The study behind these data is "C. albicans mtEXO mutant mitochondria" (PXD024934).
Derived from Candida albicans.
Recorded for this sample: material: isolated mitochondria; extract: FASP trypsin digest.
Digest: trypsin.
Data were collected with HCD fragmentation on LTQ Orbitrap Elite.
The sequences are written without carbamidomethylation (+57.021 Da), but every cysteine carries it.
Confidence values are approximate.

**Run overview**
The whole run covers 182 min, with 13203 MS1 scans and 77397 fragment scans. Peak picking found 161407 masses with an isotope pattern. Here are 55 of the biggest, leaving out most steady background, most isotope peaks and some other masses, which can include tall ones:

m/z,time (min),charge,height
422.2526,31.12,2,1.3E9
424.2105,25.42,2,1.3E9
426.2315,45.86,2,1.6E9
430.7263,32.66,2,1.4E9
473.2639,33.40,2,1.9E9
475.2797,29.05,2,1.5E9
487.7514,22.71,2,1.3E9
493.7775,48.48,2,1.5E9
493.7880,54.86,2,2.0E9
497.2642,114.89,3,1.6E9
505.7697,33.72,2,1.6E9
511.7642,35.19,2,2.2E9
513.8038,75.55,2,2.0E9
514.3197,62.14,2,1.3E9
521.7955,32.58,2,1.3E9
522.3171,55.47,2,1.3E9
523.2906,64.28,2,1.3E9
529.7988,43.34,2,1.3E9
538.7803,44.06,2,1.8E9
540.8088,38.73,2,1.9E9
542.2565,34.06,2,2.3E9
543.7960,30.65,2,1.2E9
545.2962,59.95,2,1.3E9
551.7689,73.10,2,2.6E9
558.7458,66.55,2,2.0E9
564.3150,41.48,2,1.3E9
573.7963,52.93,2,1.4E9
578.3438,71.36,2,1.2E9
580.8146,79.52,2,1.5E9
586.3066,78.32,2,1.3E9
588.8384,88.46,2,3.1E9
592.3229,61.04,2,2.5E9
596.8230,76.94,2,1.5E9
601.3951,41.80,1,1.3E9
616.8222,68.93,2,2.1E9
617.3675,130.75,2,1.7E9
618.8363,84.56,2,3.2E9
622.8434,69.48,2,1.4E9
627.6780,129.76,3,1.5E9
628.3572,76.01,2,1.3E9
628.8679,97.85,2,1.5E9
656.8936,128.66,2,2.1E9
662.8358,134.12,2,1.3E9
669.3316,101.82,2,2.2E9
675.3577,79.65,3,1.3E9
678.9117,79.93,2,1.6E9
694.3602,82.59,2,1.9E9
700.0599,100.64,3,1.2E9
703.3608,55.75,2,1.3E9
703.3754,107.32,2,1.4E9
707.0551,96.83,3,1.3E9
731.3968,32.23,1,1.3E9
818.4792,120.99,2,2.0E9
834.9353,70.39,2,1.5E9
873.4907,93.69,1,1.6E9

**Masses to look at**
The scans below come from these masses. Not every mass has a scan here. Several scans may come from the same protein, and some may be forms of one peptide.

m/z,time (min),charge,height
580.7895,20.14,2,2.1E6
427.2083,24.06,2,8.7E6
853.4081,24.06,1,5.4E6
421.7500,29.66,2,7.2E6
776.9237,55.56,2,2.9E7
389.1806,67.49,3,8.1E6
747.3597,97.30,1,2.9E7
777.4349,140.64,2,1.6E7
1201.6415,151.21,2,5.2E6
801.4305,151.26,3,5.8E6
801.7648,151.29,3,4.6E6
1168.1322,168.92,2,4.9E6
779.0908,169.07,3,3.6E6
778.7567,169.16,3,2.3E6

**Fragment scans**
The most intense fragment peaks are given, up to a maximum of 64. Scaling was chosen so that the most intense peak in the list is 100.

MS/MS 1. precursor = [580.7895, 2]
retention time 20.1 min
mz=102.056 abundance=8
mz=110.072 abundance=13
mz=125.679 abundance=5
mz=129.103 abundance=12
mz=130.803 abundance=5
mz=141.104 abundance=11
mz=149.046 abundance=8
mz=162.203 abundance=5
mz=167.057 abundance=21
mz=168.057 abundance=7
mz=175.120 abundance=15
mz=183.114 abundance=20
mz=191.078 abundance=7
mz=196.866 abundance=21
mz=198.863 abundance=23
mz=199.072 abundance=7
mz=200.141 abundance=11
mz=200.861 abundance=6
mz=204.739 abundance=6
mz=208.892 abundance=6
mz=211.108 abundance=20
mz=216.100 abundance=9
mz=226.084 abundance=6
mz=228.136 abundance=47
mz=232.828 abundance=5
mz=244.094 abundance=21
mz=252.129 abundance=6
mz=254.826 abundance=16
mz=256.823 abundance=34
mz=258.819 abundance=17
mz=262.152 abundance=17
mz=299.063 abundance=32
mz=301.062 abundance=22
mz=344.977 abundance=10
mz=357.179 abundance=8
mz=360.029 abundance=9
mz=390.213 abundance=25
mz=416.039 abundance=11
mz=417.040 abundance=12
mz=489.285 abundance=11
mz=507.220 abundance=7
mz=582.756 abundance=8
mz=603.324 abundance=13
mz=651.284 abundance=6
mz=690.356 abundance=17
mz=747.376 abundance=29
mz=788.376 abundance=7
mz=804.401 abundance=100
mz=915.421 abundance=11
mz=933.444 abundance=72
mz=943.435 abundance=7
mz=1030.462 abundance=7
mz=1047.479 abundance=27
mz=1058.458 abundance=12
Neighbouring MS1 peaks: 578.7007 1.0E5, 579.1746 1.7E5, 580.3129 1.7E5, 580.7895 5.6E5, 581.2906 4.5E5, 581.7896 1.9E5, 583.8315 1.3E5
Suggested sequence: INEGGSNVQSR
Estimated confidence: near certain, 99%
Could also be: none found
Ions assigned:
mz=102.056 abundance=8 ion=E immonium
mz=110.072 abundance=13 ion=?
mz=125.679 abundance=5 ion=?
mz=129.103 abundance=12 ion=?
mz=130.803 abundance=5 ion=?
mz=141.104 abundance=11 ion=?
mz=149.046 abundance=8 ion=?
mz=162.203 abundance=5 ion=?
mz=167.057 abundance=21 ion=?
mz=168.057 abundance=7 ion=?
mz=175.120 abundance=15 ion=y1
mz=183.114 abundance=20 ion=?
mz=191.078 abundance=7 ion=?
mz=196.866 abundance=21 ion=?
mz=198.863 abundance=23 ion=?
mz=199.072 abundance=7 ion=?
mz=200.141 abundance=11 ion=a2
mz=200.861 abundance=6 ion=?
mz=204.739 abundance=6 ion=?
mz=208.892 abundance=6 ion=?
mz=211.108 abundance=20 ion=b2-NH3
mz=216.100 abundance=9 ion=int(QS)
mz=226.084 abundance=6 ion=int(NE-H2O)
mz=228.136 abundance=47 ion=b2
mz=232.828 abundance=5 ion=?
mz=244.094 abundance=21 ion=int(NE)
mz=252.129 abundance=6 ion=?
mz=254.826 abundance=16 ion=?
mz=256.823 abundance=34 ion=?
mz=258.819 abundance=17 ion=?
mz=262.152 abundance=17 ion=y2
mz=299.063 abundance=32 ion=?
mz=301.062 abundance=22 ion=?
mz=344.977 abundance=10 ion=?
mz=357.179 abundance=8 ion=b3
mz=360.029 abundance=9 ion=?
mz=390.213 abundance=25 ion=y3
mz=416.039 abundance=11 ion=?
mz=417.040 abundance=12 ion=?
mz=489.285 abundance=11 ion=y4
mz=507.220 abundance=7 ion=?
mz=582.756 abundance=8 ion=?
mz=603.324 abundance=13 ion=y5
mz=651.284 abundance=6 ion=?
mz=690.356 abundance=17 ion=y6
mz=747.376 abundance=29 ion=y7
mz=788.376 abundance=7 ion=?
mz=804.401 abundance=100 ion=y8
mz=915.421 abundance=11 ion=?
mz=933.444 abundance=72 ion=y9
mz=943.435 abundance=7 ion=?
mz=1030.462 abundance=7 ion=y10-NH3
mz=1047.479 abundance=27 ion=y10
mz=1058.458 abundance=12 ion=?

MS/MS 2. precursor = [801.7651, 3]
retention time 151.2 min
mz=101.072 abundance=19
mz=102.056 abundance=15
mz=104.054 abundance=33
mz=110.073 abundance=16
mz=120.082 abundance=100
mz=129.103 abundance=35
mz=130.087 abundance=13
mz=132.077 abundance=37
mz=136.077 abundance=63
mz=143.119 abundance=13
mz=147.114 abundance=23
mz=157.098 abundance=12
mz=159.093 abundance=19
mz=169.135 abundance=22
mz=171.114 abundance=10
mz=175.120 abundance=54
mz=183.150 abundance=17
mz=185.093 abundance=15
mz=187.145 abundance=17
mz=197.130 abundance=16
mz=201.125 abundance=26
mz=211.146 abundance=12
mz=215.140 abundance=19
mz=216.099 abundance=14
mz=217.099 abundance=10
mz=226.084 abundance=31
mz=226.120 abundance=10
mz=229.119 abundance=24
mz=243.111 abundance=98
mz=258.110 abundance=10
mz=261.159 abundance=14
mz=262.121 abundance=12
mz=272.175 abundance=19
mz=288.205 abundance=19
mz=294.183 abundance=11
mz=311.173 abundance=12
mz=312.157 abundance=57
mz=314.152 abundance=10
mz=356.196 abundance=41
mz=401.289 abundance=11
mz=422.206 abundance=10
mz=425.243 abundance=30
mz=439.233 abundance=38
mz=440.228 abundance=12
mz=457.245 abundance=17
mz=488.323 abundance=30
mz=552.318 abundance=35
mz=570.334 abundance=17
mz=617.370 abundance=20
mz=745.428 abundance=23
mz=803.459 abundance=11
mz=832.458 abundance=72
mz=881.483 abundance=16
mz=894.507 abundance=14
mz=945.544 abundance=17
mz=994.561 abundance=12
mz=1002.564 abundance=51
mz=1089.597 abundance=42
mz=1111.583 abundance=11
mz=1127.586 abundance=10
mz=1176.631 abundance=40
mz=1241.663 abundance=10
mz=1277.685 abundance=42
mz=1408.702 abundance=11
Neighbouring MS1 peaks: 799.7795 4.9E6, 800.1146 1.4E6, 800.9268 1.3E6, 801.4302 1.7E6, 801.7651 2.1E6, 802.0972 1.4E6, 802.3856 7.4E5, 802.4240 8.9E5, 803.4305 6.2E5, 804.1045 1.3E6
Suggested sequence: NQITLPVDLMTSSGLSQESLLR as its M+1 isotope
Estimated confidence: near certain, 99%
Could also be: none found
Ions assigned:
mz=101.072 abundance=19 ion=Q immonium
mz=102.056 abundance=15 ion=E immonium
mz=104.054 abundance=33 ion=M immonium
mz=110.073 abundance=16 ion=?
mz=120.082 abundance=100 ion=?
mz=129.103 abundance=35 ion=?
mz=130.087 abundance=13 ion=?
mz=132.077 abundance=37 ion=?
mz=136.077 abundance=63 ion=?
mz=143.119 abundance=13 ion=int(GL-CO)
mz=147.114 abundance=23 ion=?
mz=157.098 abundance=12 ion=?
mz=159.093 abundance=19 ion=?
mz=169.135 abundance=22 ion=int(PV-CO)
mz=171.114 abundance=10 ion=int(GL)
mz=175.120 abundance=54 ion=y1
mz=183.150 abundance=17 ion=int(LP-CO)
mz=185.093 abundance=15 ion=?
mz=187.145 abundance=17 ion=int(IT-CO)
mz=197.130 abundance=16 ion=int(PV)
mz=201.125 abundance=26 ion=int(LS)
mz=211.146 abundance=12 ion=int(LP)
mz=215.140 abundance=19 ion=int(IT)
mz=216.099 abundance=14 ion=int(SQ)
mz=217.099 abundance=10 ion=?
mz=226.084 abundance=31 ion=b2-NH3
mz=226.120 abundance=10 ion=?
mz=229.119 abundance=24 ion=int(DL)
mz=243.111 abundance=98 ion=b2
mz=258.110 abundance=10 ion=int(QE)
mz=261.159 abundance=14 ion=?
mz=262.121 abundance=12 ion=?
mz=272.175 abundance=19 ion=?
mz=288.205 abundance=19 ion=y2
mz=294.183 abundance=11 ion=?
mz=311.173 abundance=12 ion=?
mz=312.157 abundance=57 ion=int(PVD)
mz=314.152 abundance=10 ion=?
mz=356.196 abundance=41 ion=b3
mz=401.289 abundance=11 ion=y3
mz=422.206 abundance=10 ion=?
mz=425.243 abundance=30 ion=int(LPVD)
mz=439.233 abundance=38 ion=b4-H2O
mz=440.228 abundance=12 ion=?
mz=457.245 abundance=17 ion=b4
mz=488.323 abundance=30 ion=y4
mz=552.318 abundance=35 ion=b5-H2O
mz=570.334 abundance=17 ion=b5
mz=617.370 abundance=20 ion=y5
mz=745.428 abundance=23 ion=y6
mz=803.459 abundance=11 ion=?
mz=832.458 abundance=72 ion=y7
mz=881.483 abundance=16 ion=b8
mz=894.507 abundance=14 ion=?
mz=945.544 abundance=17 ion=y8
mz=994.561 abundance=12 ion=b9
mz=1002.564 abundance=51 ion=y9
mz=1089.597 abundance=42 ion=y10
mz=1111.583 abundance=11 ion=?
mz=1127.586 abundance=10 ion=?
mz=1176.631 abundance=40 ion=y11
mz=1241.663 abundance=10 ion=?
mz=1277.685 abundance=42 ion=y12
mz=1408.702 abundance=11 ion=?

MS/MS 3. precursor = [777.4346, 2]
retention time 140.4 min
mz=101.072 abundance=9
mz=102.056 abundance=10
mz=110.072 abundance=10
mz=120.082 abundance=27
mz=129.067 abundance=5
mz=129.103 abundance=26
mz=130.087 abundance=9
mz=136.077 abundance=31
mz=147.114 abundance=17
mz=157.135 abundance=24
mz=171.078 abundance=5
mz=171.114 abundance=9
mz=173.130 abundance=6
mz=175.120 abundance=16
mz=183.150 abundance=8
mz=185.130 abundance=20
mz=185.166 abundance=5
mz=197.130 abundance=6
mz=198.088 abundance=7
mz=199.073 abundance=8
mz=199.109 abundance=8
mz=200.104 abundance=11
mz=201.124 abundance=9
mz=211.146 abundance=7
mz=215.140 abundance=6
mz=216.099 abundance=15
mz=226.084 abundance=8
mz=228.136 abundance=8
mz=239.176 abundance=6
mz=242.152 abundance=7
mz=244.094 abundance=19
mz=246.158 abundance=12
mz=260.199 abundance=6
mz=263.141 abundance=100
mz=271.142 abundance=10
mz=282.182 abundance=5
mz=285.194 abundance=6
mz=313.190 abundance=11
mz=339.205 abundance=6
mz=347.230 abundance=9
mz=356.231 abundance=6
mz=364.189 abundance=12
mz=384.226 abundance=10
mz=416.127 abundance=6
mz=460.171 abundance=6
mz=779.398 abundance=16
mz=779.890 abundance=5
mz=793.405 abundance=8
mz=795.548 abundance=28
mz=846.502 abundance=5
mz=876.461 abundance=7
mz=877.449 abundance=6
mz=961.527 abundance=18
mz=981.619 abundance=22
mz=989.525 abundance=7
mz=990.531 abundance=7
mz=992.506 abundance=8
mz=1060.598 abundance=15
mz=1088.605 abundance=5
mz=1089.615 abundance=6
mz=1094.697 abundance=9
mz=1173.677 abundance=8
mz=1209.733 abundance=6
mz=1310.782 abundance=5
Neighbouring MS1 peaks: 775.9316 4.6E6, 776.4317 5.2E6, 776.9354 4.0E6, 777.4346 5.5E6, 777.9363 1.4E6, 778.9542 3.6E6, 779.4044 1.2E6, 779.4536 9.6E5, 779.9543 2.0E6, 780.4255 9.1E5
Suggested sequence: NETDLGEPIAILLR
Estimated confidence: very likely, 90%
Could also be: none found
Ions assigned:
mz=101.072 abundance=9 ion=?
mz=102.056 abundance=10 ion=E immonium
mz=110.072 abundance=10 ion=?
mz=120.082 abundance=27 ion=?
mz=129.067 abundance=5 ion=?
mz=129.103 abundance=26 ion=?
mz=130.087 abundance=9 ion=?
mz=136.077 abundance=31 ion=?
mz=147.114 abundance=17 ion=?
mz=157.135 abundance=24 ion=?
mz=171.078 abundance=5 ion=?
mz=171.114 abundance=9 ion=?
mz=173.130 abundance=6 ion=?
mz=175.120 abundance=16 ion=y1
mz=183.150 abundance=8 ion=?
mz=185.130 abundance=20 ion=?
mz=185.166 abundance=5 ion=?
mz=197.130 abundance=6 ion=?
mz=198.088 abundance=7 ion=?
mz=199.073 abundance=8 ion=?
mz=199.109 abundance=8 ion=?
mz=200.104 abundance=11 ion=?
mz=201.124 abundance=9 ion=?
mz=211.146 abundance=7 ion=?
mz=215.140 abundance=6 ion=?
mz=216.099 abundance=15 ion=a2
mz=226.084 abundance=8 ion=b2-H2O
mz=228.136 abundance=8 ion=?
mz=239.176 abundance=6 ion=?
mz=242.152 abundance=7 ion=?
mz=244.094 abundance=19 ion=b2
mz=246.158 abundance=12 ion=?
mz=260.199 abundance=6 ion=?
mz=263.141 abundance=100 ion=?
mz=271.142 abundance=10 ion=?
mz=282.182 abundance=5 ion=?
mz=285.194 abundance=6 ion=?
mz=313.190 abundance=11 ion=?
mz=339.205 abundance=6 ion=?
mz=347.230 abundance=9 ion=?
mz=356.231 abundance=6 ion=?
mz=364.189 abundance=12 ion=?
mz=384.226 abundance=10 ion=?
mz=416.127 abundance=6 ion=?
mz=460.171 abundance=6 ion=b4
mz=779.398 abundance=16 ion=?
mz=779.890 abundance=5 ion=?
mz=793.405 abundance=8 ion=?
mz=795.548 abundance=28 ion=y7
mz=846.502 abundance=5 ion=?
mz=876.461 abundance=7 ion=?
mz=877.449 abundance=6 ion=?
mz=961.527 abundance=18 ion=?
mz=981.619 abundance=22 ion=y9
mz=989.525 abundance=7 ion=?
mz=990.531 abundance=7 ion=?
mz=992.506 abundance=8 ion=?
mz=1060.598 abundance=15 ion=?
mz=1088.605 abundance=5 ion=?
mz=1089.615 abundance=6 ion=?
mz=1094.697 abundance=9 ion=y10
mz=1173.677 abundance=8 ion=?
mz=1209.733 abundance=6 ion=y11
mz=1310.782 abundance=5 ion=y12

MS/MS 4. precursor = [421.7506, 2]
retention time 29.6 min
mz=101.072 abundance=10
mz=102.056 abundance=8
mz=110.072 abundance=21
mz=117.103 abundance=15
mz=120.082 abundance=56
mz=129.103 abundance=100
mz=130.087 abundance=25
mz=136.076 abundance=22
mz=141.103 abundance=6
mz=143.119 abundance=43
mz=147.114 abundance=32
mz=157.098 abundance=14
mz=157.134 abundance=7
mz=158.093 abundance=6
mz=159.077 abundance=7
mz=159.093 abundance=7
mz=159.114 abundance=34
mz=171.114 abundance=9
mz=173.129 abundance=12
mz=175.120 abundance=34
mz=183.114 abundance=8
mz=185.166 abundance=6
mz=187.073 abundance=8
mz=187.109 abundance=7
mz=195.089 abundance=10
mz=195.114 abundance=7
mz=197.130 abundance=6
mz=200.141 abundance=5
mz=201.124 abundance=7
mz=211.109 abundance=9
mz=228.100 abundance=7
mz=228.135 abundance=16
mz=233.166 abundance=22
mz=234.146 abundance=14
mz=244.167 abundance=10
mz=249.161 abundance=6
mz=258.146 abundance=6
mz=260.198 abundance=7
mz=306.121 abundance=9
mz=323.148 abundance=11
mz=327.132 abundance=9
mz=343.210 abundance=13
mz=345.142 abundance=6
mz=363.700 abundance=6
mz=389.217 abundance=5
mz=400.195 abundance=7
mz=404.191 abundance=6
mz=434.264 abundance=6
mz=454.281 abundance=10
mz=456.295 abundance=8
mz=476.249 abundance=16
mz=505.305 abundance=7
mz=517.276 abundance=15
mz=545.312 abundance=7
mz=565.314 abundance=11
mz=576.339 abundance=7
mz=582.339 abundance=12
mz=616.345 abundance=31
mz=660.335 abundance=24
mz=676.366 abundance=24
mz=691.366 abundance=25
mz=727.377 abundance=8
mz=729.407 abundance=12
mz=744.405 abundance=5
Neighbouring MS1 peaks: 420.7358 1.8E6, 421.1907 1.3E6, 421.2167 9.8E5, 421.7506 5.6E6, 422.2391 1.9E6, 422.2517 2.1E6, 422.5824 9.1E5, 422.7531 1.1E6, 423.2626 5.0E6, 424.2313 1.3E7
Suggested sequence: LFQGHIK
Estimated confidence: near certain, 99%
Could also be: none found
Ions assigned:
mz=101.072 abundance=10 ion=Q immonium
mz=102.056 abundance=8 ion=?
mz=110.072 abundance=21 ion=H immonium
mz=117.103 abundance=15 ion=?
mz=120.082 abundance=56 ion=F immonium
mz=129.103 abundance=100 ion=y1-H2O
mz=130.087 abundance=25 ion=y1-NH3
mz=136.076 abundance=22 ion=?
mz=141.103 abundance=6 ion=?
mz=143.119 abundance=43 ion=?
mz=147.114 abundance=32 ion=y1
mz=157.098 abundance=14 ion=?
mz=157.134 abundance=7 ion=?
mz=158.093 abundance=6 ion=?
mz=159.077 abundance=7 ion=?
mz=159.093 abundance=7 ion=?
mz=159.114 abundance=34 ion=?
mz=171.114 abundance=9 ion=?
mz=173.129 abundance=12 ion=?
mz=175.120 abundance=34 ion=?
mz=183.114 abundance=8 ion=?
mz=185.166 abundance=6 ion=?
mz=187.073 abundance=8 ion=?
mz=187.109 abundance=7 ion=?
mz=195.089 abundance=10 ion=?
mz=195.114 abundance=7 ion=?
mz=197.130 abundance=6 ion=?
mz=200.141 abundance=5 ion=?
mz=201.124 abundance=7 ion=?
mz=211.109 abundance=9 ion=?
mz=228.100 abundance=7 ion=?
mz=228.135 abundance=16 ion=?
mz=233.166 abundance=22 ion=a2
mz=234.146 abundance=14 ion=?
mz=244.167 abundance=10 ion=?
mz=249.161 abundance=6 ion=?
mz=258.146 abundance=6 ion=?
mz=260.198 abundance=7 ion=y2
mz=306.121 abundance=9 ion=?
mz=323.148 abundance=11 ion=int(QGH)
mz=327.132 abundance=9 ion=?
mz=343.210 abundance=13 ion=?
mz=345.142 abundance=6 ion=?
mz=363.700 abundance=6 ion=?
mz=389.217 abundance=5 ion=b3
mz=400.195 abundance=7 ion=?
mz=404.191 abundance=6 ion=?
mz=434.264 abundance=6 ion=?
mz=454.281 abundance=10 ion=y4
mz=456.295 abundance=8 ion=?
mz=476.249 abundance=16 ion=?
mz=505.305 abundance=7 ion=?
mz=517.276 abundance=15 ion=?
mz=545.312 abundance=7 ion=?
mz=565.314 abundance=11 ion=y5-NH3
mz=576.339 abundance=7 ion=?
mz=582.339 abundance=12 ion=y5
mz=616.345 abundance=31 ion=?
mz=660.335 abundance=24 ion=?
mz=676.366 abundance=24 ion=?
mz=691.366 abundance=25 ion=?
mz=727.377 abundance=8 ion=?
mz=729.407 abundance=12 ion=y6
mz=744.405 abundance=5 ion=?

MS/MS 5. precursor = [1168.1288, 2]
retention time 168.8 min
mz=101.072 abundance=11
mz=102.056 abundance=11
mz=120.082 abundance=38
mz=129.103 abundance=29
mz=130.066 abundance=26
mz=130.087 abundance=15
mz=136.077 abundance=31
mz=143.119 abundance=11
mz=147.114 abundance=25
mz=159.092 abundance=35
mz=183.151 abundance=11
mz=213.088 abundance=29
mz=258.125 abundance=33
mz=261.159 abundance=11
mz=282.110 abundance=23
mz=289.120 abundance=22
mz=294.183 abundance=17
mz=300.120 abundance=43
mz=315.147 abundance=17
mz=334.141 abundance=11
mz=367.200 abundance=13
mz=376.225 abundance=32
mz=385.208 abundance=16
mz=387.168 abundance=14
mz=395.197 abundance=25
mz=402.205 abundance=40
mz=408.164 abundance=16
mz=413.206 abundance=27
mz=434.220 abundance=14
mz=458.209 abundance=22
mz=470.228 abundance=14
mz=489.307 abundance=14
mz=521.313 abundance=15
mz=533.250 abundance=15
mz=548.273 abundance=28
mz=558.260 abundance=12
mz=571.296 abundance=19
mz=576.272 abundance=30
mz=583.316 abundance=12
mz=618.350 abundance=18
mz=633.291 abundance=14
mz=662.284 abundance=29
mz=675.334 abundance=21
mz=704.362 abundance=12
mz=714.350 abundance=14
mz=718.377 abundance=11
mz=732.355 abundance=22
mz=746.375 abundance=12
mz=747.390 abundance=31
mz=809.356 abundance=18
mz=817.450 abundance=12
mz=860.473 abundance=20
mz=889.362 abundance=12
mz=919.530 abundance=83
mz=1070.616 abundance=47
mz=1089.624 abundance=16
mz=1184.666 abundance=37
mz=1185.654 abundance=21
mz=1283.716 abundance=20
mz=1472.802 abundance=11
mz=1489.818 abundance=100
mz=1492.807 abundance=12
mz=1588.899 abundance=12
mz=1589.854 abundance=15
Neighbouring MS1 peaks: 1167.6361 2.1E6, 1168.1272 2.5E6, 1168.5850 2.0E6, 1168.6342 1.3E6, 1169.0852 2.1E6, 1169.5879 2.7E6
Suggested sequence: GIPDSLYVPTMAGIPTSLFLNK as its M+1 isotope
Estimated confidence: very likely, 90%
Could also be: none found
Ions assigned:
mz=101.072 abundance=11 ion=?
mz=102.056 abundance=11 ion=?
mz=120.082 abundance=38 ion=F immonium
mz=129.103 abundance=29 ion=y1-H2O
mz=130.066 abundance=26 ion=?
mz=130.087 abundance=15 ion=y1-NH3
mz=136.077 abundance=31 ion=Y immonium
mz=143.119 abundance=11 ion=a2
mz=147.114 abundance=25 ion=y1
mz=159.092 abundance=35 ion=?
mz=183.151 abundance=11 ion=?
mz=213.088 abundance=29 ion=?
mz=258.125 abundance=33 ion=?
mz=261.159 abundance=11 ion=y2
mz=282.110 abundance=23 ion=int(PDS-H2O)
mz=289.120 abundance=22 ion=?
mz=294.183 abundance=17 ion=?
mz=300.120 abundance=43 ion=int(PDS)
mz=315.147 abundance=17 ion=?
mz=334.141 abundance=11 ion=?
mz=367.200 abundance=13 ion=?
mz=376.225 abundance=32 ion=int(LYV)
mz=385.208 abundance=16 ion=?
mz=387.168 abundance=14 ion=?
mz=395.197 abundance=25 ion=?
mz=402.205 abundance=40 ion=?
mz=408.164 abundance=16 ion=?
mz=413.206 abundance=27 ion=int(IPDS)
mz=434.220 abundance=14 ion=?
mz=458.209 abundance=22 ion=int(PTMAG)
mz=470.228 abundance=14 ion=b5
mz=489.307 abundance=14 ion=?
mz=521.313 abundance=15 ion=y4
mz=533.250 abundance=15 ion=?
mz=548.273 abundance=28 ion=?
mz=558.260 abundance=12 ion=?
mz=571.296 abundance=19 ion=int(PTMAGI)
mz=576.272 abundance=30 ion=int(PDSLY)
mz=583.316 abundance=12 ion=b6
mz=618.350 abundance=18 ion=?
mz=633.291 abundance=14 ion=?
mz=662.284 abundance=29 ion=?
mz=675.334 abundance=21 ion=?
mz=704.362 abundance=12 ion=?
mz=714.350 abundance=14 ion=?
mz=718.377 abundance=11 ion=?
mz=732.355 abundance=22 ion=?
mz=746.375 abundance=12 ion=b7
mz=747.390 abundance=31 ion=?
mz=809.356 abundance=18 ion=?
mz=817.450 abundance=12 ion=?
mz=860.473 abundance=20 ion=?
mz=889.362 abundance=12 ion=?
mz=919.530 abundance=83 ion=y8
mz=1070.616 abundance=47 ion=?
mz=1089.624 abundance=16 ion=y10
mz=1184.666 abundance=37 ion=?
mz=1185.654 abundance=21 ion=?
mz=1283.716 abundance=20 ion=?
mz=1472.802 abundance=11 ion=y14-NH3
mz=1489.818 abundance=100 ion=y14
mz=1492.807 abundance=12 ion=?
mz=1588.899 abundance=12 ion=y15
mz=1589.854 abundance=15 ion=?

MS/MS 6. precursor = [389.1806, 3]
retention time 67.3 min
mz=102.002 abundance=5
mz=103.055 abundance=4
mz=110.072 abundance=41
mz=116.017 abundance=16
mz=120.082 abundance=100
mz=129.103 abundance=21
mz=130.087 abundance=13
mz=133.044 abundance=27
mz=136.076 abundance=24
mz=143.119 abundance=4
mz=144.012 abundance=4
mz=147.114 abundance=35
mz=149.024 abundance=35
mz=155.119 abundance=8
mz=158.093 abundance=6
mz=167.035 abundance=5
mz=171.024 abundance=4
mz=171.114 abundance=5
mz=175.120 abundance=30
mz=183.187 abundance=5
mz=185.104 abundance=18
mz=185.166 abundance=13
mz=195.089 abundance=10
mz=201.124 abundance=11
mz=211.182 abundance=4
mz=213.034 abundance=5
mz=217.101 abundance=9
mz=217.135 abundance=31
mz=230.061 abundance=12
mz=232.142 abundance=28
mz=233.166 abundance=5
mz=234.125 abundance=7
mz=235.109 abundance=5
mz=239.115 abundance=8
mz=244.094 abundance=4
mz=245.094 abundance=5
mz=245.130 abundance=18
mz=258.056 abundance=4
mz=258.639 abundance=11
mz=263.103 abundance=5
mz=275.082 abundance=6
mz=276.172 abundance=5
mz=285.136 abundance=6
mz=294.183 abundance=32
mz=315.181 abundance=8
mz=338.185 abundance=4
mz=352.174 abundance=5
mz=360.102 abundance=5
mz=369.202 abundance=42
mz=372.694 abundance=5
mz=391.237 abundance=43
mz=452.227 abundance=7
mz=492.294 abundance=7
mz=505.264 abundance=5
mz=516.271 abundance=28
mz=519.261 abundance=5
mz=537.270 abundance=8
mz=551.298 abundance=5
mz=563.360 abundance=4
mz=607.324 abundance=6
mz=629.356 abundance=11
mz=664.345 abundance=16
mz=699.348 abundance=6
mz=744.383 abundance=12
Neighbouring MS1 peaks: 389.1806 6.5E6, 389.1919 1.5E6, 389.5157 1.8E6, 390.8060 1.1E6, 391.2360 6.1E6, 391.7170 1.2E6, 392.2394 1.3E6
Suggested sequence: CNFDLFHGR
Estimated confidence: near certain, 99%
Could also be: none found
Ions assigned:
mz=102.002 abundance=5 ion=?
mz=103.055 abundance=4 ion=?
mz=110.072 abundance=41 ion=H immonium
mz=116.017 abundance=16 ion=?
mz=120.082 abundance=100 ion=F immonium
mz=129.103 abundance=21 ion=?
mz=130.087 abundance=13 ion=?
mz=133.044 abundance=27 ion=a1
mz=136.076 abundance=24 ion=?
mz=143.119 abundance=4 ion=?
mz=144.012 abundance=4 ion=?
mz=147.114 abundance=35 ion=?
mz=149.024 abundance=35 ion=?
mz=155.119 abundance=8 ion=?
mz=158.093 abundance=6 ion=y1-NH3
mz=167.035 abundance=5 ion=?
mz=171.024 abundance=4 ion=?
mz=171.114 abundance=5 ion=?
mz=175.120 abundance=30 ion=y1
mz=183.187 abundance=5 ion=?
mz=185.104 abundance=18 ion=y3²⁺
mz=185.166 abundance=13 ion=?
mz=195.089 abundance=10 ion=int(HG)
mz=201.124 abundance=11 ion=?
mz=211.182 abundance=4 ion=?
mz=213.034 abundance=5 ion=?
mz=217.101 abundance=9 ion=?
mz=217.135 abundance=31 ion=?
mz=230.061 abundance=12 ion=?
mz=232.142 abundance=28 ion=y2
mz=233.166 abundance=5 ion=?
mz=234.125 abundance=7 ion=?
mz=235.109 abundance=5 ion=int(FD-CO)
mz=239.115 abundance=8 ion=?
mz=244.094 abundance=4 ion=?
mz=245.094 abundance=5 ion=?
mz=245.130 abundance=18 ion=?
mz=258.056 abundance=4 ion=b2-NH3
mz=258.639 abundance=11 ion=y4²⁺
mz=263.103 abundance=5 ion=int(FD)
mz=275.082 abundance=6 ion=b2
mz=276.172 abundance=5 ion=?
mz=285.136 abundance=6 ion=int(FH)
mz=294.183 abundance=32 ion=?
mz=315.181 abundance=8 ion=y5²⁺
mz=338.185 abundance=4 ion=?
mz=352.174 abundance=5 ion=y3-NH3
mz=360.102 abundance=5 ion=?
mz=369.202 abundance=42 ion=y3
mz=372.694 abundance=5 ion=y6²⁺
mz=391.237 abundance=43 ion=?
mz=452.227 abundance=7 ion=?
mz=492.294 abundance=7 ion=?
mz=505.264 abundance=5 ion=?
mz=516.271 abundance=28 ion=y4
mz=519.261 abundance=5 ion=?
mz=537.270 abundance=8 ion=?
mz=551.298 abundance=5 ion=?
mz=563.360 abundance=4 ion=?
mz=607.324 abundance=6 ion=?
mz=629.356 abundance=11 ion=y5
mz=664.345 abundance=16 ion=?
mz=699.348 abundance=6 ion=?
mz=744.383 abundance=12 ion=y6

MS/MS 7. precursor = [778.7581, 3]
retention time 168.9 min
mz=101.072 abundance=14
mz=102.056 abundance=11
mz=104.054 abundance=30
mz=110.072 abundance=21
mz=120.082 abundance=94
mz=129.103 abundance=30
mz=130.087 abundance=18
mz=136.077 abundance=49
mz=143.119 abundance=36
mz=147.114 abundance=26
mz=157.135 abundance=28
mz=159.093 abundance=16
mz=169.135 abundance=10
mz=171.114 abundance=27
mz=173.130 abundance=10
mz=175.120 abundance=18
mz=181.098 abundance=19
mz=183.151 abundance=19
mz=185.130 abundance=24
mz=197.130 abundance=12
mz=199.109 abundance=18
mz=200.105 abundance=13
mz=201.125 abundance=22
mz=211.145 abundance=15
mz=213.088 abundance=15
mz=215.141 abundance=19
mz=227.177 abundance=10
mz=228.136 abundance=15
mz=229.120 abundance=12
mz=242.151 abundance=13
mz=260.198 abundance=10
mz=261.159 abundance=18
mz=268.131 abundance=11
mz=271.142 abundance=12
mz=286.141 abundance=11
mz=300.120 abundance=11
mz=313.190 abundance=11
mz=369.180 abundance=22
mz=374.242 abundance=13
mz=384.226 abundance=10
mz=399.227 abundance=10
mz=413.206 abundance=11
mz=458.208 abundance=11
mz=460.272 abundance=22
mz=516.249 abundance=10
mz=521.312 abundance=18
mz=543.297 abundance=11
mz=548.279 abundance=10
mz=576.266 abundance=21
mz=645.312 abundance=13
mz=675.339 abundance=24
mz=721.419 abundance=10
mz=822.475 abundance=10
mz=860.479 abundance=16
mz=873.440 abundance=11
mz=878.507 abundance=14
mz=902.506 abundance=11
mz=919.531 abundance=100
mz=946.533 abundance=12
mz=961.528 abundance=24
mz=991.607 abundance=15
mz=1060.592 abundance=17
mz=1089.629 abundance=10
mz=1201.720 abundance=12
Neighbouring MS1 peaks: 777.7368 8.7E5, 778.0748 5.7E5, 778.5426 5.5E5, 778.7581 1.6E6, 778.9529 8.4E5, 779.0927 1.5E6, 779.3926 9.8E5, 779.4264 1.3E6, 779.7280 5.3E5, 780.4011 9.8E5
Suggested sequence: GIPDSLYVPTMAGIPTSLFLNK
Estimated confidence: very likely, 90%
Could also be: none found
Ions assigned:
mz=101.072 abundance=14 ion=?
mz=102.056 abundance=11 ion=?
mz=104.054 abundance=30 ion=M immonium
mz=110.072 abundance=21 ion=?
mz=120.082 abundance=94 ion=F immonium
mz=129.103 abundance=30 ion=y1-H2O
mz=130.087 abundance=18 ion=y1-NH3
mz=136.077 abundance=49 ion=Y immonium
mz=143.119 abundance=36 ion=a2
mz=147.114 abundance=26 ion=y1
mz=157.135 abundance=28 ion=?
mz=159.093 abundance=16 ion=?
mz=169.135 abundance=10 ion=int(VP-CO)
mz=171.114 abundance=27 ion=b2
mz=173.130 abundance=10 ion=int(SL-CO)
mz=175.120 abundance=18 ion=?
mz=181.098 abundance=19 ion=int(PT-H2O)
mz=183.151 abundance=19 ion=int(IP-CO)
mz=185.130 abundance=24 ion=?
mz=197.130 abundance=12 ion=int(VP)
mz=199.109 abundance=18 ion=int(PT)
mz=200.105 abundance=13 ion=?
mz=201.125 abundance=22 ion=int(SL)
mz=211.145 abundance=15 ion=int(IP)
mz=213.088 abundance=15 ion=int(PD)
mz=215.141 abundance=19 ion=?
mz=227.177 abundance=10 ion=?
mz=228.136 abundance=15 ion=int(LN)
mz=229.120 abundance=12 ion=?
mz=242.151 abundance=13 ion=int(AGI)
mz=260.198 abundance=10 ion=?
mz=261.159 abundance=18 ion=y2
mz=268.131 abundance=11 ion=int(PTS-H2O)
mz=271.142 abundance=12 ion=?
mz=286.141 abundance=11 ion=int(PTS)
mz=300.120 abundance=11 ion=int(PDS)
mz=313.190 abundance=11 ion=?
mz=369.180 abundance=22 ion=?
mz=374.242 abundance=13 ion=y3
mz=384.226 abundance=10 ion=?
mz=399.227 abundance=10 ion=int(IPTS)
mz=413.206 abundance=11 ion=int(IPDS)
mz=458.208 abundance=11 ion=int(PTMAG)
mz=460.272 abundance=22 ion=y8²⁺
mz=516.249 abundance=10 ion=?
mz=521.312 abundance=18 ion=y4
mz=543.297 abundance=11 ion=?
mz=548.279 abundance=10 ion=?
mz=576.266 abundance=21 ion=int(PDSLY)
mz=645.312 abundance=13 ion=?
mz=675.339 abundance=24 ion=int(PDSLYV)
mz=721.419 abundance=10 ion=y6
mz=822.475 abundance=10 ion=y7
mz=860.479 abundance=16 ion=?
mz=873.440 abundance=11 ion=?
mz=878.507 abundance=14 ion=?
mz=902.506 abundance=11 ion=y8-NH3
mz=919.531 abundance=100 ion=y8
mz=946.533 abundance=12 ion=?
mz=961.528 abundance=24 ion=?
mz=991.607 abundance=15 ion=?
mz=1060.592 abundance=17 ion=?
mz=1089.629 abundance=10 ion=y10
mz=1201.720 abundance=12 ion=?

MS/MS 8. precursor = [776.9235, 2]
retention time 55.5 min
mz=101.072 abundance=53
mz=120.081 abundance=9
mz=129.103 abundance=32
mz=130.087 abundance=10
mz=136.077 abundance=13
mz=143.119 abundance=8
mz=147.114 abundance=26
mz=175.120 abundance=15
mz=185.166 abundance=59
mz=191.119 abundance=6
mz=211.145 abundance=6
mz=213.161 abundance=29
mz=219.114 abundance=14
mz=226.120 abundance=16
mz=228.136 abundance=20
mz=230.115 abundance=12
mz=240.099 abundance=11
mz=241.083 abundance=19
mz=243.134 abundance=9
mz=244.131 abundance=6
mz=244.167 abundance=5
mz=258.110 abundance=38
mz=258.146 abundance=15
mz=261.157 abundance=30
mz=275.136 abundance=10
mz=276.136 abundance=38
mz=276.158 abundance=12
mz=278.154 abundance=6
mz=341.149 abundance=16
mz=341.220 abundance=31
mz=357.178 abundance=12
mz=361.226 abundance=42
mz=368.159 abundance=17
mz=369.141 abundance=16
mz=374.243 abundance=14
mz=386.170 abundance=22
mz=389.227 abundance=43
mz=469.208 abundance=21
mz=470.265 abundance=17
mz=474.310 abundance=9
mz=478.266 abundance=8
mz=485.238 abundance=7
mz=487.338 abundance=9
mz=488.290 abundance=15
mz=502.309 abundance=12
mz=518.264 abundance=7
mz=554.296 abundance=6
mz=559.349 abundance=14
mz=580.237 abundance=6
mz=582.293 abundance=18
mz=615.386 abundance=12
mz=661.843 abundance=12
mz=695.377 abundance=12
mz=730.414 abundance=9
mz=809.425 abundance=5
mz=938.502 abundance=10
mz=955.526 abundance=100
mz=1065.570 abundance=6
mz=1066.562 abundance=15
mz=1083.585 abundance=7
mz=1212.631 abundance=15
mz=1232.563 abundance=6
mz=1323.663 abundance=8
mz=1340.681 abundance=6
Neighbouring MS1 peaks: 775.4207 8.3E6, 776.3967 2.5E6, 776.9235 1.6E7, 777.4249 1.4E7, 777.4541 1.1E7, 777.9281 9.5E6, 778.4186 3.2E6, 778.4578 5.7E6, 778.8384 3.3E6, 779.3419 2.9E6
Suggested sequence: IVQEQPQDQLLNK
Estimated confidence: near certain, 99%
Could also be: none found
Ions assigned:
mz=101.072 abundance=53 ion=Q immonium
mz=120.081 abundance=9 ion=?
mz=129.103 abundance=32 ion=y1-H2O
mz=130.087 abundance=10 ion=y1-NH3
mz=136.077 abundance=13 ion=?
mz=143.119 abundance=8 ion=?
mz=147.114 abundance=26 ion=y1
mz=175.120 abundance=15 ion=?
mz=185.166 abundance=59 ion=a2
mz=191.119 abundance=6 ion=?
mz=211.145 abundance=6 ion=?
mz=213.161 abundance=29 ion=b2
mz=219.114 abundance=14 ion=?
mz=226.120 abundance=16 ion=?
mz=228.136 abundance=20 ion=?
mz=230.115 abundance=12 ion=?
mz=240.099 abundance=11 ion=?
mz=241.083 abundance=19 ion=?
mz=243.134 abundance=9 ion=?
mz=244.131 abundance=6 ion=y2-NH3
mz=244.167 abundance=5 ion=?
mz=258.110 abundance=38 ion=?
mz=258.146 abundance=15 ion=?
mz=261.157 abundance=30 ion=y2
mz=275.136 abundance=10 ion=?
mz=276.136 abundance=38 ion=?
mz=276.158 abundance=12 ion=?
mz=278.154 abundance=6 ion=?
mz=341.149 abundance=16 ion=int(PQD)
mz=341.220 abundance=31 ion=b3
mz=357.178 abundance=12 ion=int(VQE)
mz=361.226 abundance=42 ion=?
mz=368.159 abundance=17 ion=int(QEQ-H2O)
mz=369.141 abundance=16 ion=?
mz=374.243 abundance=14 ion=y3
mz=386.170 abundance=22 ion=int(QEQ)
mz=389.227 abundance=43 ion=?
mz=469.208 abundance=21 ion=int(QPQD)
mz=470.265 abundance=17 ion=b4
mz=474.310 abundance=9 ion=?
mz=478.266 abundance=8 ion=y8²⁺
mz=485.238 abundance=7 ion=int(VQEQ)
mz=487.338 abundance=9 ion=?
mz=488.290 abundance=15 ion=?
mz=502.309 abundance=12 ion=?
mz=518.264 abundance=7 ion=?
mz=554.296 abundance=6 ion=?
mz=559.349 abundance=14 ion=?
mz=580.237 abundance=6 ion=?
mz=582.293 abundance=18 ion=int(PQDQL)
mz=615.386 abundance=12 ion=y5
mz=661.843 abundance=12 ion=y11-H2O²⁺
mz=695.377 abundance=12 ion=b6
mz=730.414 abundance=9 ion=y6
mz=809.425 abundance=5 ion=?
mz=938.502 abundance=10 ion=y8-NH3
mz=955.526 abundance=100 ion=y8
mz=1065.570 abundance=6 ion=y9-H2O
mz=1066.562 abundance=15 ion=y9-NH3
mz=1083.585 abundance=7 ion=y9
mz=1212.631 abundance=15 ion=y10
mz=1232.563 abundance=6 ion=?
mz=1323.663 abundance=8 ion=y11-NH3
mz=1340.681 abundance=6 ion=y11

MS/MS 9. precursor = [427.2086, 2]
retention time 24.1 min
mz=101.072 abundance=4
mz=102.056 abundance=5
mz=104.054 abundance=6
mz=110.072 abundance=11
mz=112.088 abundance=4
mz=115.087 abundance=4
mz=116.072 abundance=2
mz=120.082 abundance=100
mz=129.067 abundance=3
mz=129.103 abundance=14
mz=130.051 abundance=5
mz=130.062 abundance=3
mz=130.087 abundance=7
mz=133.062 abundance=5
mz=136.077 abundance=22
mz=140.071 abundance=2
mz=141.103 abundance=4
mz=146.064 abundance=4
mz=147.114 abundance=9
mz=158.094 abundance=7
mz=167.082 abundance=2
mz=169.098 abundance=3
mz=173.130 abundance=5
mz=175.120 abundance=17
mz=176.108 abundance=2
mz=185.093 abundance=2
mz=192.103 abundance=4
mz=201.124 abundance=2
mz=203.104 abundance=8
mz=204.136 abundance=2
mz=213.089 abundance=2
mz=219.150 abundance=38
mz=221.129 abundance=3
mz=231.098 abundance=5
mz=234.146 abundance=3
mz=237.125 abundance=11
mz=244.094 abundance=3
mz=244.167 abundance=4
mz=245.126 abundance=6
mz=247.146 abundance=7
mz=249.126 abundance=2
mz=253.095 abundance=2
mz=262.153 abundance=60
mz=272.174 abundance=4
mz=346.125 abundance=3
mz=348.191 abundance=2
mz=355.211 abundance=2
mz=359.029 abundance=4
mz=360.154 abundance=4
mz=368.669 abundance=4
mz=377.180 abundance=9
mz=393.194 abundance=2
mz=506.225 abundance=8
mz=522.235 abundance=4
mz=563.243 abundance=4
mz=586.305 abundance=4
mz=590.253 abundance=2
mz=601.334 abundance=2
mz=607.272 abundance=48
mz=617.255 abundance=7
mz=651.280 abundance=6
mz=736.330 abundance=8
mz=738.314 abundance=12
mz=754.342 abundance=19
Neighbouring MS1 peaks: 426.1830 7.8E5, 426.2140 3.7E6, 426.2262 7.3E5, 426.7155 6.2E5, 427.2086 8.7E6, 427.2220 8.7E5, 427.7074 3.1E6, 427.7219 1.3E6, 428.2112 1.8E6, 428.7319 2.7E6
Suggested sequence: VFTEDSR
Estimated confidence: near certain, 99%
Could also be: none found
Ions assigned:
mz=101.072 abundance=4 ion=?
mz=102.056 abundance=5 ion=E immonium
mz=104.054 abundance=6 ion=?
mz=110.072 abundance=11 ion=?
mz=112.088 abundance=4 ion=R-NH3 immonium
mz=115.087 abundance=4 ion=?
mz=116.072 abundance=2 ion=?
mz=120.082 abundance=100 ion=F immonium
mz=129.067 abundance=3 ion=?
mz=129.103 abundance=14 ion=?
mz=130.051 abundance=5 ion=?
mz=130.062 abundance=3 ion=?
mz=130.087 abundance=7 ion=?
mz=133.062 abundance=5 ion=?
mz=136.077 abundance=22 ion=?
mz=140.071 abundance=2 ion=?
mz=141.103 abundance=4 ion=?
mz=146.064 abundance=4 ion=?
mz=147.114 abundance=9 ion=?
mz=158.094 abundance=7 ion=y1-NH3
mz=167.082 abundance=2 ion=?
mz=169.098 abundance=3 ion=?
mz=173.130 abundance=5 ion=?
mz=175.120 abundance=17 ion=y1
mz=176.108 abundance=2 ion=?
mz=185.093 abundance=2 ion=?
mz=192.103 abundance=4 ion=?
mz=201.124 abundance=2 ion=?
mz=203.104 abundance=8 ion=int(TE-CO)
mz=204.136 abundance=2 ion=?
mz=213.089 abundance=2 ion=int(TE-H2O)
mz=219.150 abundance=38 ion=a2
mz=221.129 abundance=3 ion=int(FT-CO)
mz=231.098 abundance=5 ion=int(TE)
mz=234.146 abundance=3 ion=?
mz=237.125 abundance=11 ion=?
mz=244.094 abundance=3 ion=?
mz=244.167 abundance=4 ion=?
mz=245.126 abundance=6 ion=y2-NH3
mz=247.146 abundance=7 ion=b2
mz=249.126 abundance=2 ion=int(FT)
mz=253.095 abundance=2 ion=?
mz=262.153 abundance=60 ion=y2
mz=272.174 abundance=4 ion=?
mz=346.125 abundance=3 ion=int(TED)
mz=348.191 abundance=2 ion=b3
mz=355.211 abundance=2 ion=?
mz=359.029 abundance=4 ion=?
mz=360.154 abundance=4 ion=y3-NH3
mz=368.669 abundance=4 ion=y6-H2O²⁺
mz=377.180 abundance=9 ion=y3
mz=393.194 abundance=2 ion=?
mz=506.225 abundance=8 ion=y4
mz=522.235 abundance=4 ion=?
mz=563.243 abundance=4 ion=?
mz=586.305 abundance=4 ion=?
mz=590.253 abundance=2 ion=?
mz=601.334 abundance=2 ion=?
mz=607.272 abundance=48 ion=y5
mz=617.255 abundance=7 ion=?
mz=651.280 abundance=6 ion=?
mz=736.330 abundance=8 ion=y6-H2O
mz=738.314 abundance=12 ion=?
mz=754.342 abundance=19 ion=y6

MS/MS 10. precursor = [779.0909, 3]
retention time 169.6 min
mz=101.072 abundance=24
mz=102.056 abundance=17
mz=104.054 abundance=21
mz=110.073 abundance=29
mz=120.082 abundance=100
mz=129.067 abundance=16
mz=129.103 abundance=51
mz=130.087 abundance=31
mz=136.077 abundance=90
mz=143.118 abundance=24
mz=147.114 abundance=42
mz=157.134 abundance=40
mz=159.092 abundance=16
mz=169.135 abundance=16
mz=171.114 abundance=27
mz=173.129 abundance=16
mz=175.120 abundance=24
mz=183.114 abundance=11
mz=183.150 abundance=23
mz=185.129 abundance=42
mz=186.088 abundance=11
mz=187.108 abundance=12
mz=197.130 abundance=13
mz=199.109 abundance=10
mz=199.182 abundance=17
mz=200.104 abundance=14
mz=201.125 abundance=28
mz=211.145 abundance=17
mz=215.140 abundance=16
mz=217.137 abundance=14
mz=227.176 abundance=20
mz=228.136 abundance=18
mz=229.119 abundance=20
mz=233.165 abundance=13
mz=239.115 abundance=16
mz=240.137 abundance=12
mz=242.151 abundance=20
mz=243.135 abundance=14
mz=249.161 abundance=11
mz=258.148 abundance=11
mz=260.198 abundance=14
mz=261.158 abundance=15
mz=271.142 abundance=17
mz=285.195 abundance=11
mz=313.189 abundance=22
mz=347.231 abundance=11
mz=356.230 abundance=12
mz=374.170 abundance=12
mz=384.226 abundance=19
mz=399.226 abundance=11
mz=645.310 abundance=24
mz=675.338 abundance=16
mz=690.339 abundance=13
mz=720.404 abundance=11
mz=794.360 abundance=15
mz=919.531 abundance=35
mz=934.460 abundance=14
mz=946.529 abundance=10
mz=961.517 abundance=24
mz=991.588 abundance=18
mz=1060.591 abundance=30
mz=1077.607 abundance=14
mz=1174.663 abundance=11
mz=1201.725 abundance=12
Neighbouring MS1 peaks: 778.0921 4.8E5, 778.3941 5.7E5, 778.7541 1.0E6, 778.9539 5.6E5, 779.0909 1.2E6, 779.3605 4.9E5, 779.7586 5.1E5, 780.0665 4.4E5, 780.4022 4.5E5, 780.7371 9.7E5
Suggested sequence: no confident match

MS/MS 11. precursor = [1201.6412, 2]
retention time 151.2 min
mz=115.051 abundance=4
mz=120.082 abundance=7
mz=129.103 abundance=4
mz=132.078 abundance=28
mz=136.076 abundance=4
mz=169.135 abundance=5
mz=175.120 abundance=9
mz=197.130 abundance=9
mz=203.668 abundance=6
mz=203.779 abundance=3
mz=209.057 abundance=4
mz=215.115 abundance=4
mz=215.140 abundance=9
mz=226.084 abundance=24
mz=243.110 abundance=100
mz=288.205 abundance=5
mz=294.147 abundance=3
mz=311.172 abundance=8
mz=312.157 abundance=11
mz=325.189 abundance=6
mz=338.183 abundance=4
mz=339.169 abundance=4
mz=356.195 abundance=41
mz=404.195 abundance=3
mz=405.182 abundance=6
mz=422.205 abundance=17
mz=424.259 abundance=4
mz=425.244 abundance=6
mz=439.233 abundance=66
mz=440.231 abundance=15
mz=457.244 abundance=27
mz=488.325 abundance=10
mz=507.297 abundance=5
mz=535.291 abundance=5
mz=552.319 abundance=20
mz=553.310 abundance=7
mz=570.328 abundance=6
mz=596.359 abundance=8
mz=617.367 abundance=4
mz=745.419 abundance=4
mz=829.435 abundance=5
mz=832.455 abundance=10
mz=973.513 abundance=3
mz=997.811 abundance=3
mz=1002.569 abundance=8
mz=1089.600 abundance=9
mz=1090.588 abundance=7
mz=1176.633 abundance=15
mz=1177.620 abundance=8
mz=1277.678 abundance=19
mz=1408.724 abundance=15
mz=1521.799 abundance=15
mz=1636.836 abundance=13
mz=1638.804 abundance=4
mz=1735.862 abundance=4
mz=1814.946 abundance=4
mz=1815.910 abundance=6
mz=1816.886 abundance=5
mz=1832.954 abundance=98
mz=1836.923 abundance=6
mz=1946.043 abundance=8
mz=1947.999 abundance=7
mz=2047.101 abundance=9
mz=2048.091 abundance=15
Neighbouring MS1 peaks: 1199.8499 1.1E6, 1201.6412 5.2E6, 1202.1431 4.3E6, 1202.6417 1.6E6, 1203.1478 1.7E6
Suggested sequence: NQITLPVDLMTSSGLSQESLLR
Estimated confidence: near certain, 99%
Could also be: none found
Ions assigned:
mz=115.051 abundance=4 ion=?
mz=120.082 abundance=7 ion=?
mz=129.103 abundance=4 ion=?
mz=132.078 abundance=28 ion=?
mz=136.076 abundance=4 ion=?
mz=169.135 abundance=5 ion=int(PV-CO)
mz=175.120 abundance=9 ion=y1
mz=197.130 abundance=9 ion=int(PV)
mz=203.668 abundance=6 ion=?
mz=203.779 abundance=3 ion=?
mz=209.057 abundance=4 ion=?
mz=215.115 abundance=4 ion=a2
mz=215.140 abundance=9 ion=int(IT)
mz=226.084 abundance=24 ion=b2-NH3
mz=243.110 abundance=100 ion=b2
mz=288.205 abundance=5 ion=y2
mz=294.147 abundance=3 ion=?
mz=311.172 abundance=8 ion=?
mz=312.157 abundance=11 ion=int(PVD)
mz=325.189 abundance=6 ion=?
mz=338.183 abundance=4 ion=b3-H2O
mz=339.169 abundance=4 ion=b3-NH3
mz=356.195 abundance=41 ion=b3
mz=404.195 abundance=3 ion=?
mz=405.182 abundance=6 ion=?
mz=422.205 abundance=17 ion=?
mz=424.259 abundance=4 ion=?
mz=425.244 abundance=6 ion=int(LPVD)
mz=439.233 abundance=66 ion=b4-H2O
mz=440.231 abundance=15 ion=?
mz=457.244 abundance=27 ion=b4
mz=488.325 abundance=10 ion=y4
mz=507.297 abundance=5 ion=?
mz=535.291 abundance=5 ion=?
mz=552.319 abundance=20 ion=b5-H2O
mz=553.310 abundance=7 ion=b5-NH3
mz=570.328 abundance=6 ion=b5
mz=596.359 abundance=8 ion=?
mz=617.367 abundance=4 ion=y5
mz=745.419 abundance=4 ion=y6
mz=829.435 abundance=5 ion=?
mz=832.455 abundance=10 ion=y7
mz=973.513 abundance=3 ion=y18²⁺
mz=997.811 abundance=3 ion=?
mz=1002.569 abundance=8 ion=y9
mz=1089.600 abundance=9 ion=y10
mz=1090.588 abundance=7 ion=?
mz=1176.633 abundance=15 ion=y11
mz=1177.620 abundance=8 ion=?
mz=1277.678 abundance=19 ion=y12
mz=1408.724 abundance=15 ion=y13
mz=1521.799 abundance=15 ion=y14
mz=1636.836 abundance=13 ion=y15
mz=1638.804 abundance=4 ion=?
mz=1735.862 abundance=4 ion=?
mz=1814.946 abundance=4 ion=y17-H2O
mz=1815.910 abundance=6 ion=y17-NH3
mz=1816.886 abundance=5 ion=?
mz=1832.954 abundance=98 ion=y17
mz=1836.923 abundance=6 ion=?
mz=1946.043 abundance=8 ion=y18
mz=1947.999 abundance=7 ion=?
mz=2047.101 abundance=9 ion=y19
mz=2048.091 abundance=15 ion=y19 iso1

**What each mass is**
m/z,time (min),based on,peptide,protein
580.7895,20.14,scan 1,INEGGSNVQSR,NDU1
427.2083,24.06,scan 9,VFTEDSR,NDU1
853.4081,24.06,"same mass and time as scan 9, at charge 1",VFTEDSR,NDU1
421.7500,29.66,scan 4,LFQGHIK,NDU1
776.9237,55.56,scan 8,IVQEQPQDQLLNK,NDU1
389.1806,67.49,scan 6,CNFDLFHGR,NDU1
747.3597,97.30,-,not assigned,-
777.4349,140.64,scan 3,NETDLGEPIAILLR,NDU1
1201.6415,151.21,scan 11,NQITLPVDLMTSSGLSQESLLR,NDU1
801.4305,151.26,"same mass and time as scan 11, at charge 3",NQITLPVDLMTSSGLSQESLLR,NDU1
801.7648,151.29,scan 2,NQITLPVDLMTSSGLSQESLLR as its M+1 isotope,NDU1
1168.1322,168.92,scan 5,GIPDSLYVPTMAGIPTSLFLNK as its M+1 isotope,NDU1
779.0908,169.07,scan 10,not assigned,-
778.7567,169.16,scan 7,GIPDSLYVPTMAGIPTSLFLNK,NDU1

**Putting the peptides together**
- Scans 1, 2, 3, 4, 5, 6, 7, 8, 9 and 11: 8 peptides of NADH dehydrogenase (Ubiquinone) complex I, assembly factor 6 (NDU1, A0A1D8PJ15). These scans cover residues 67-77, 108-128, 235-263, 307-319, 327-348 and 352-360 of its 380 residues.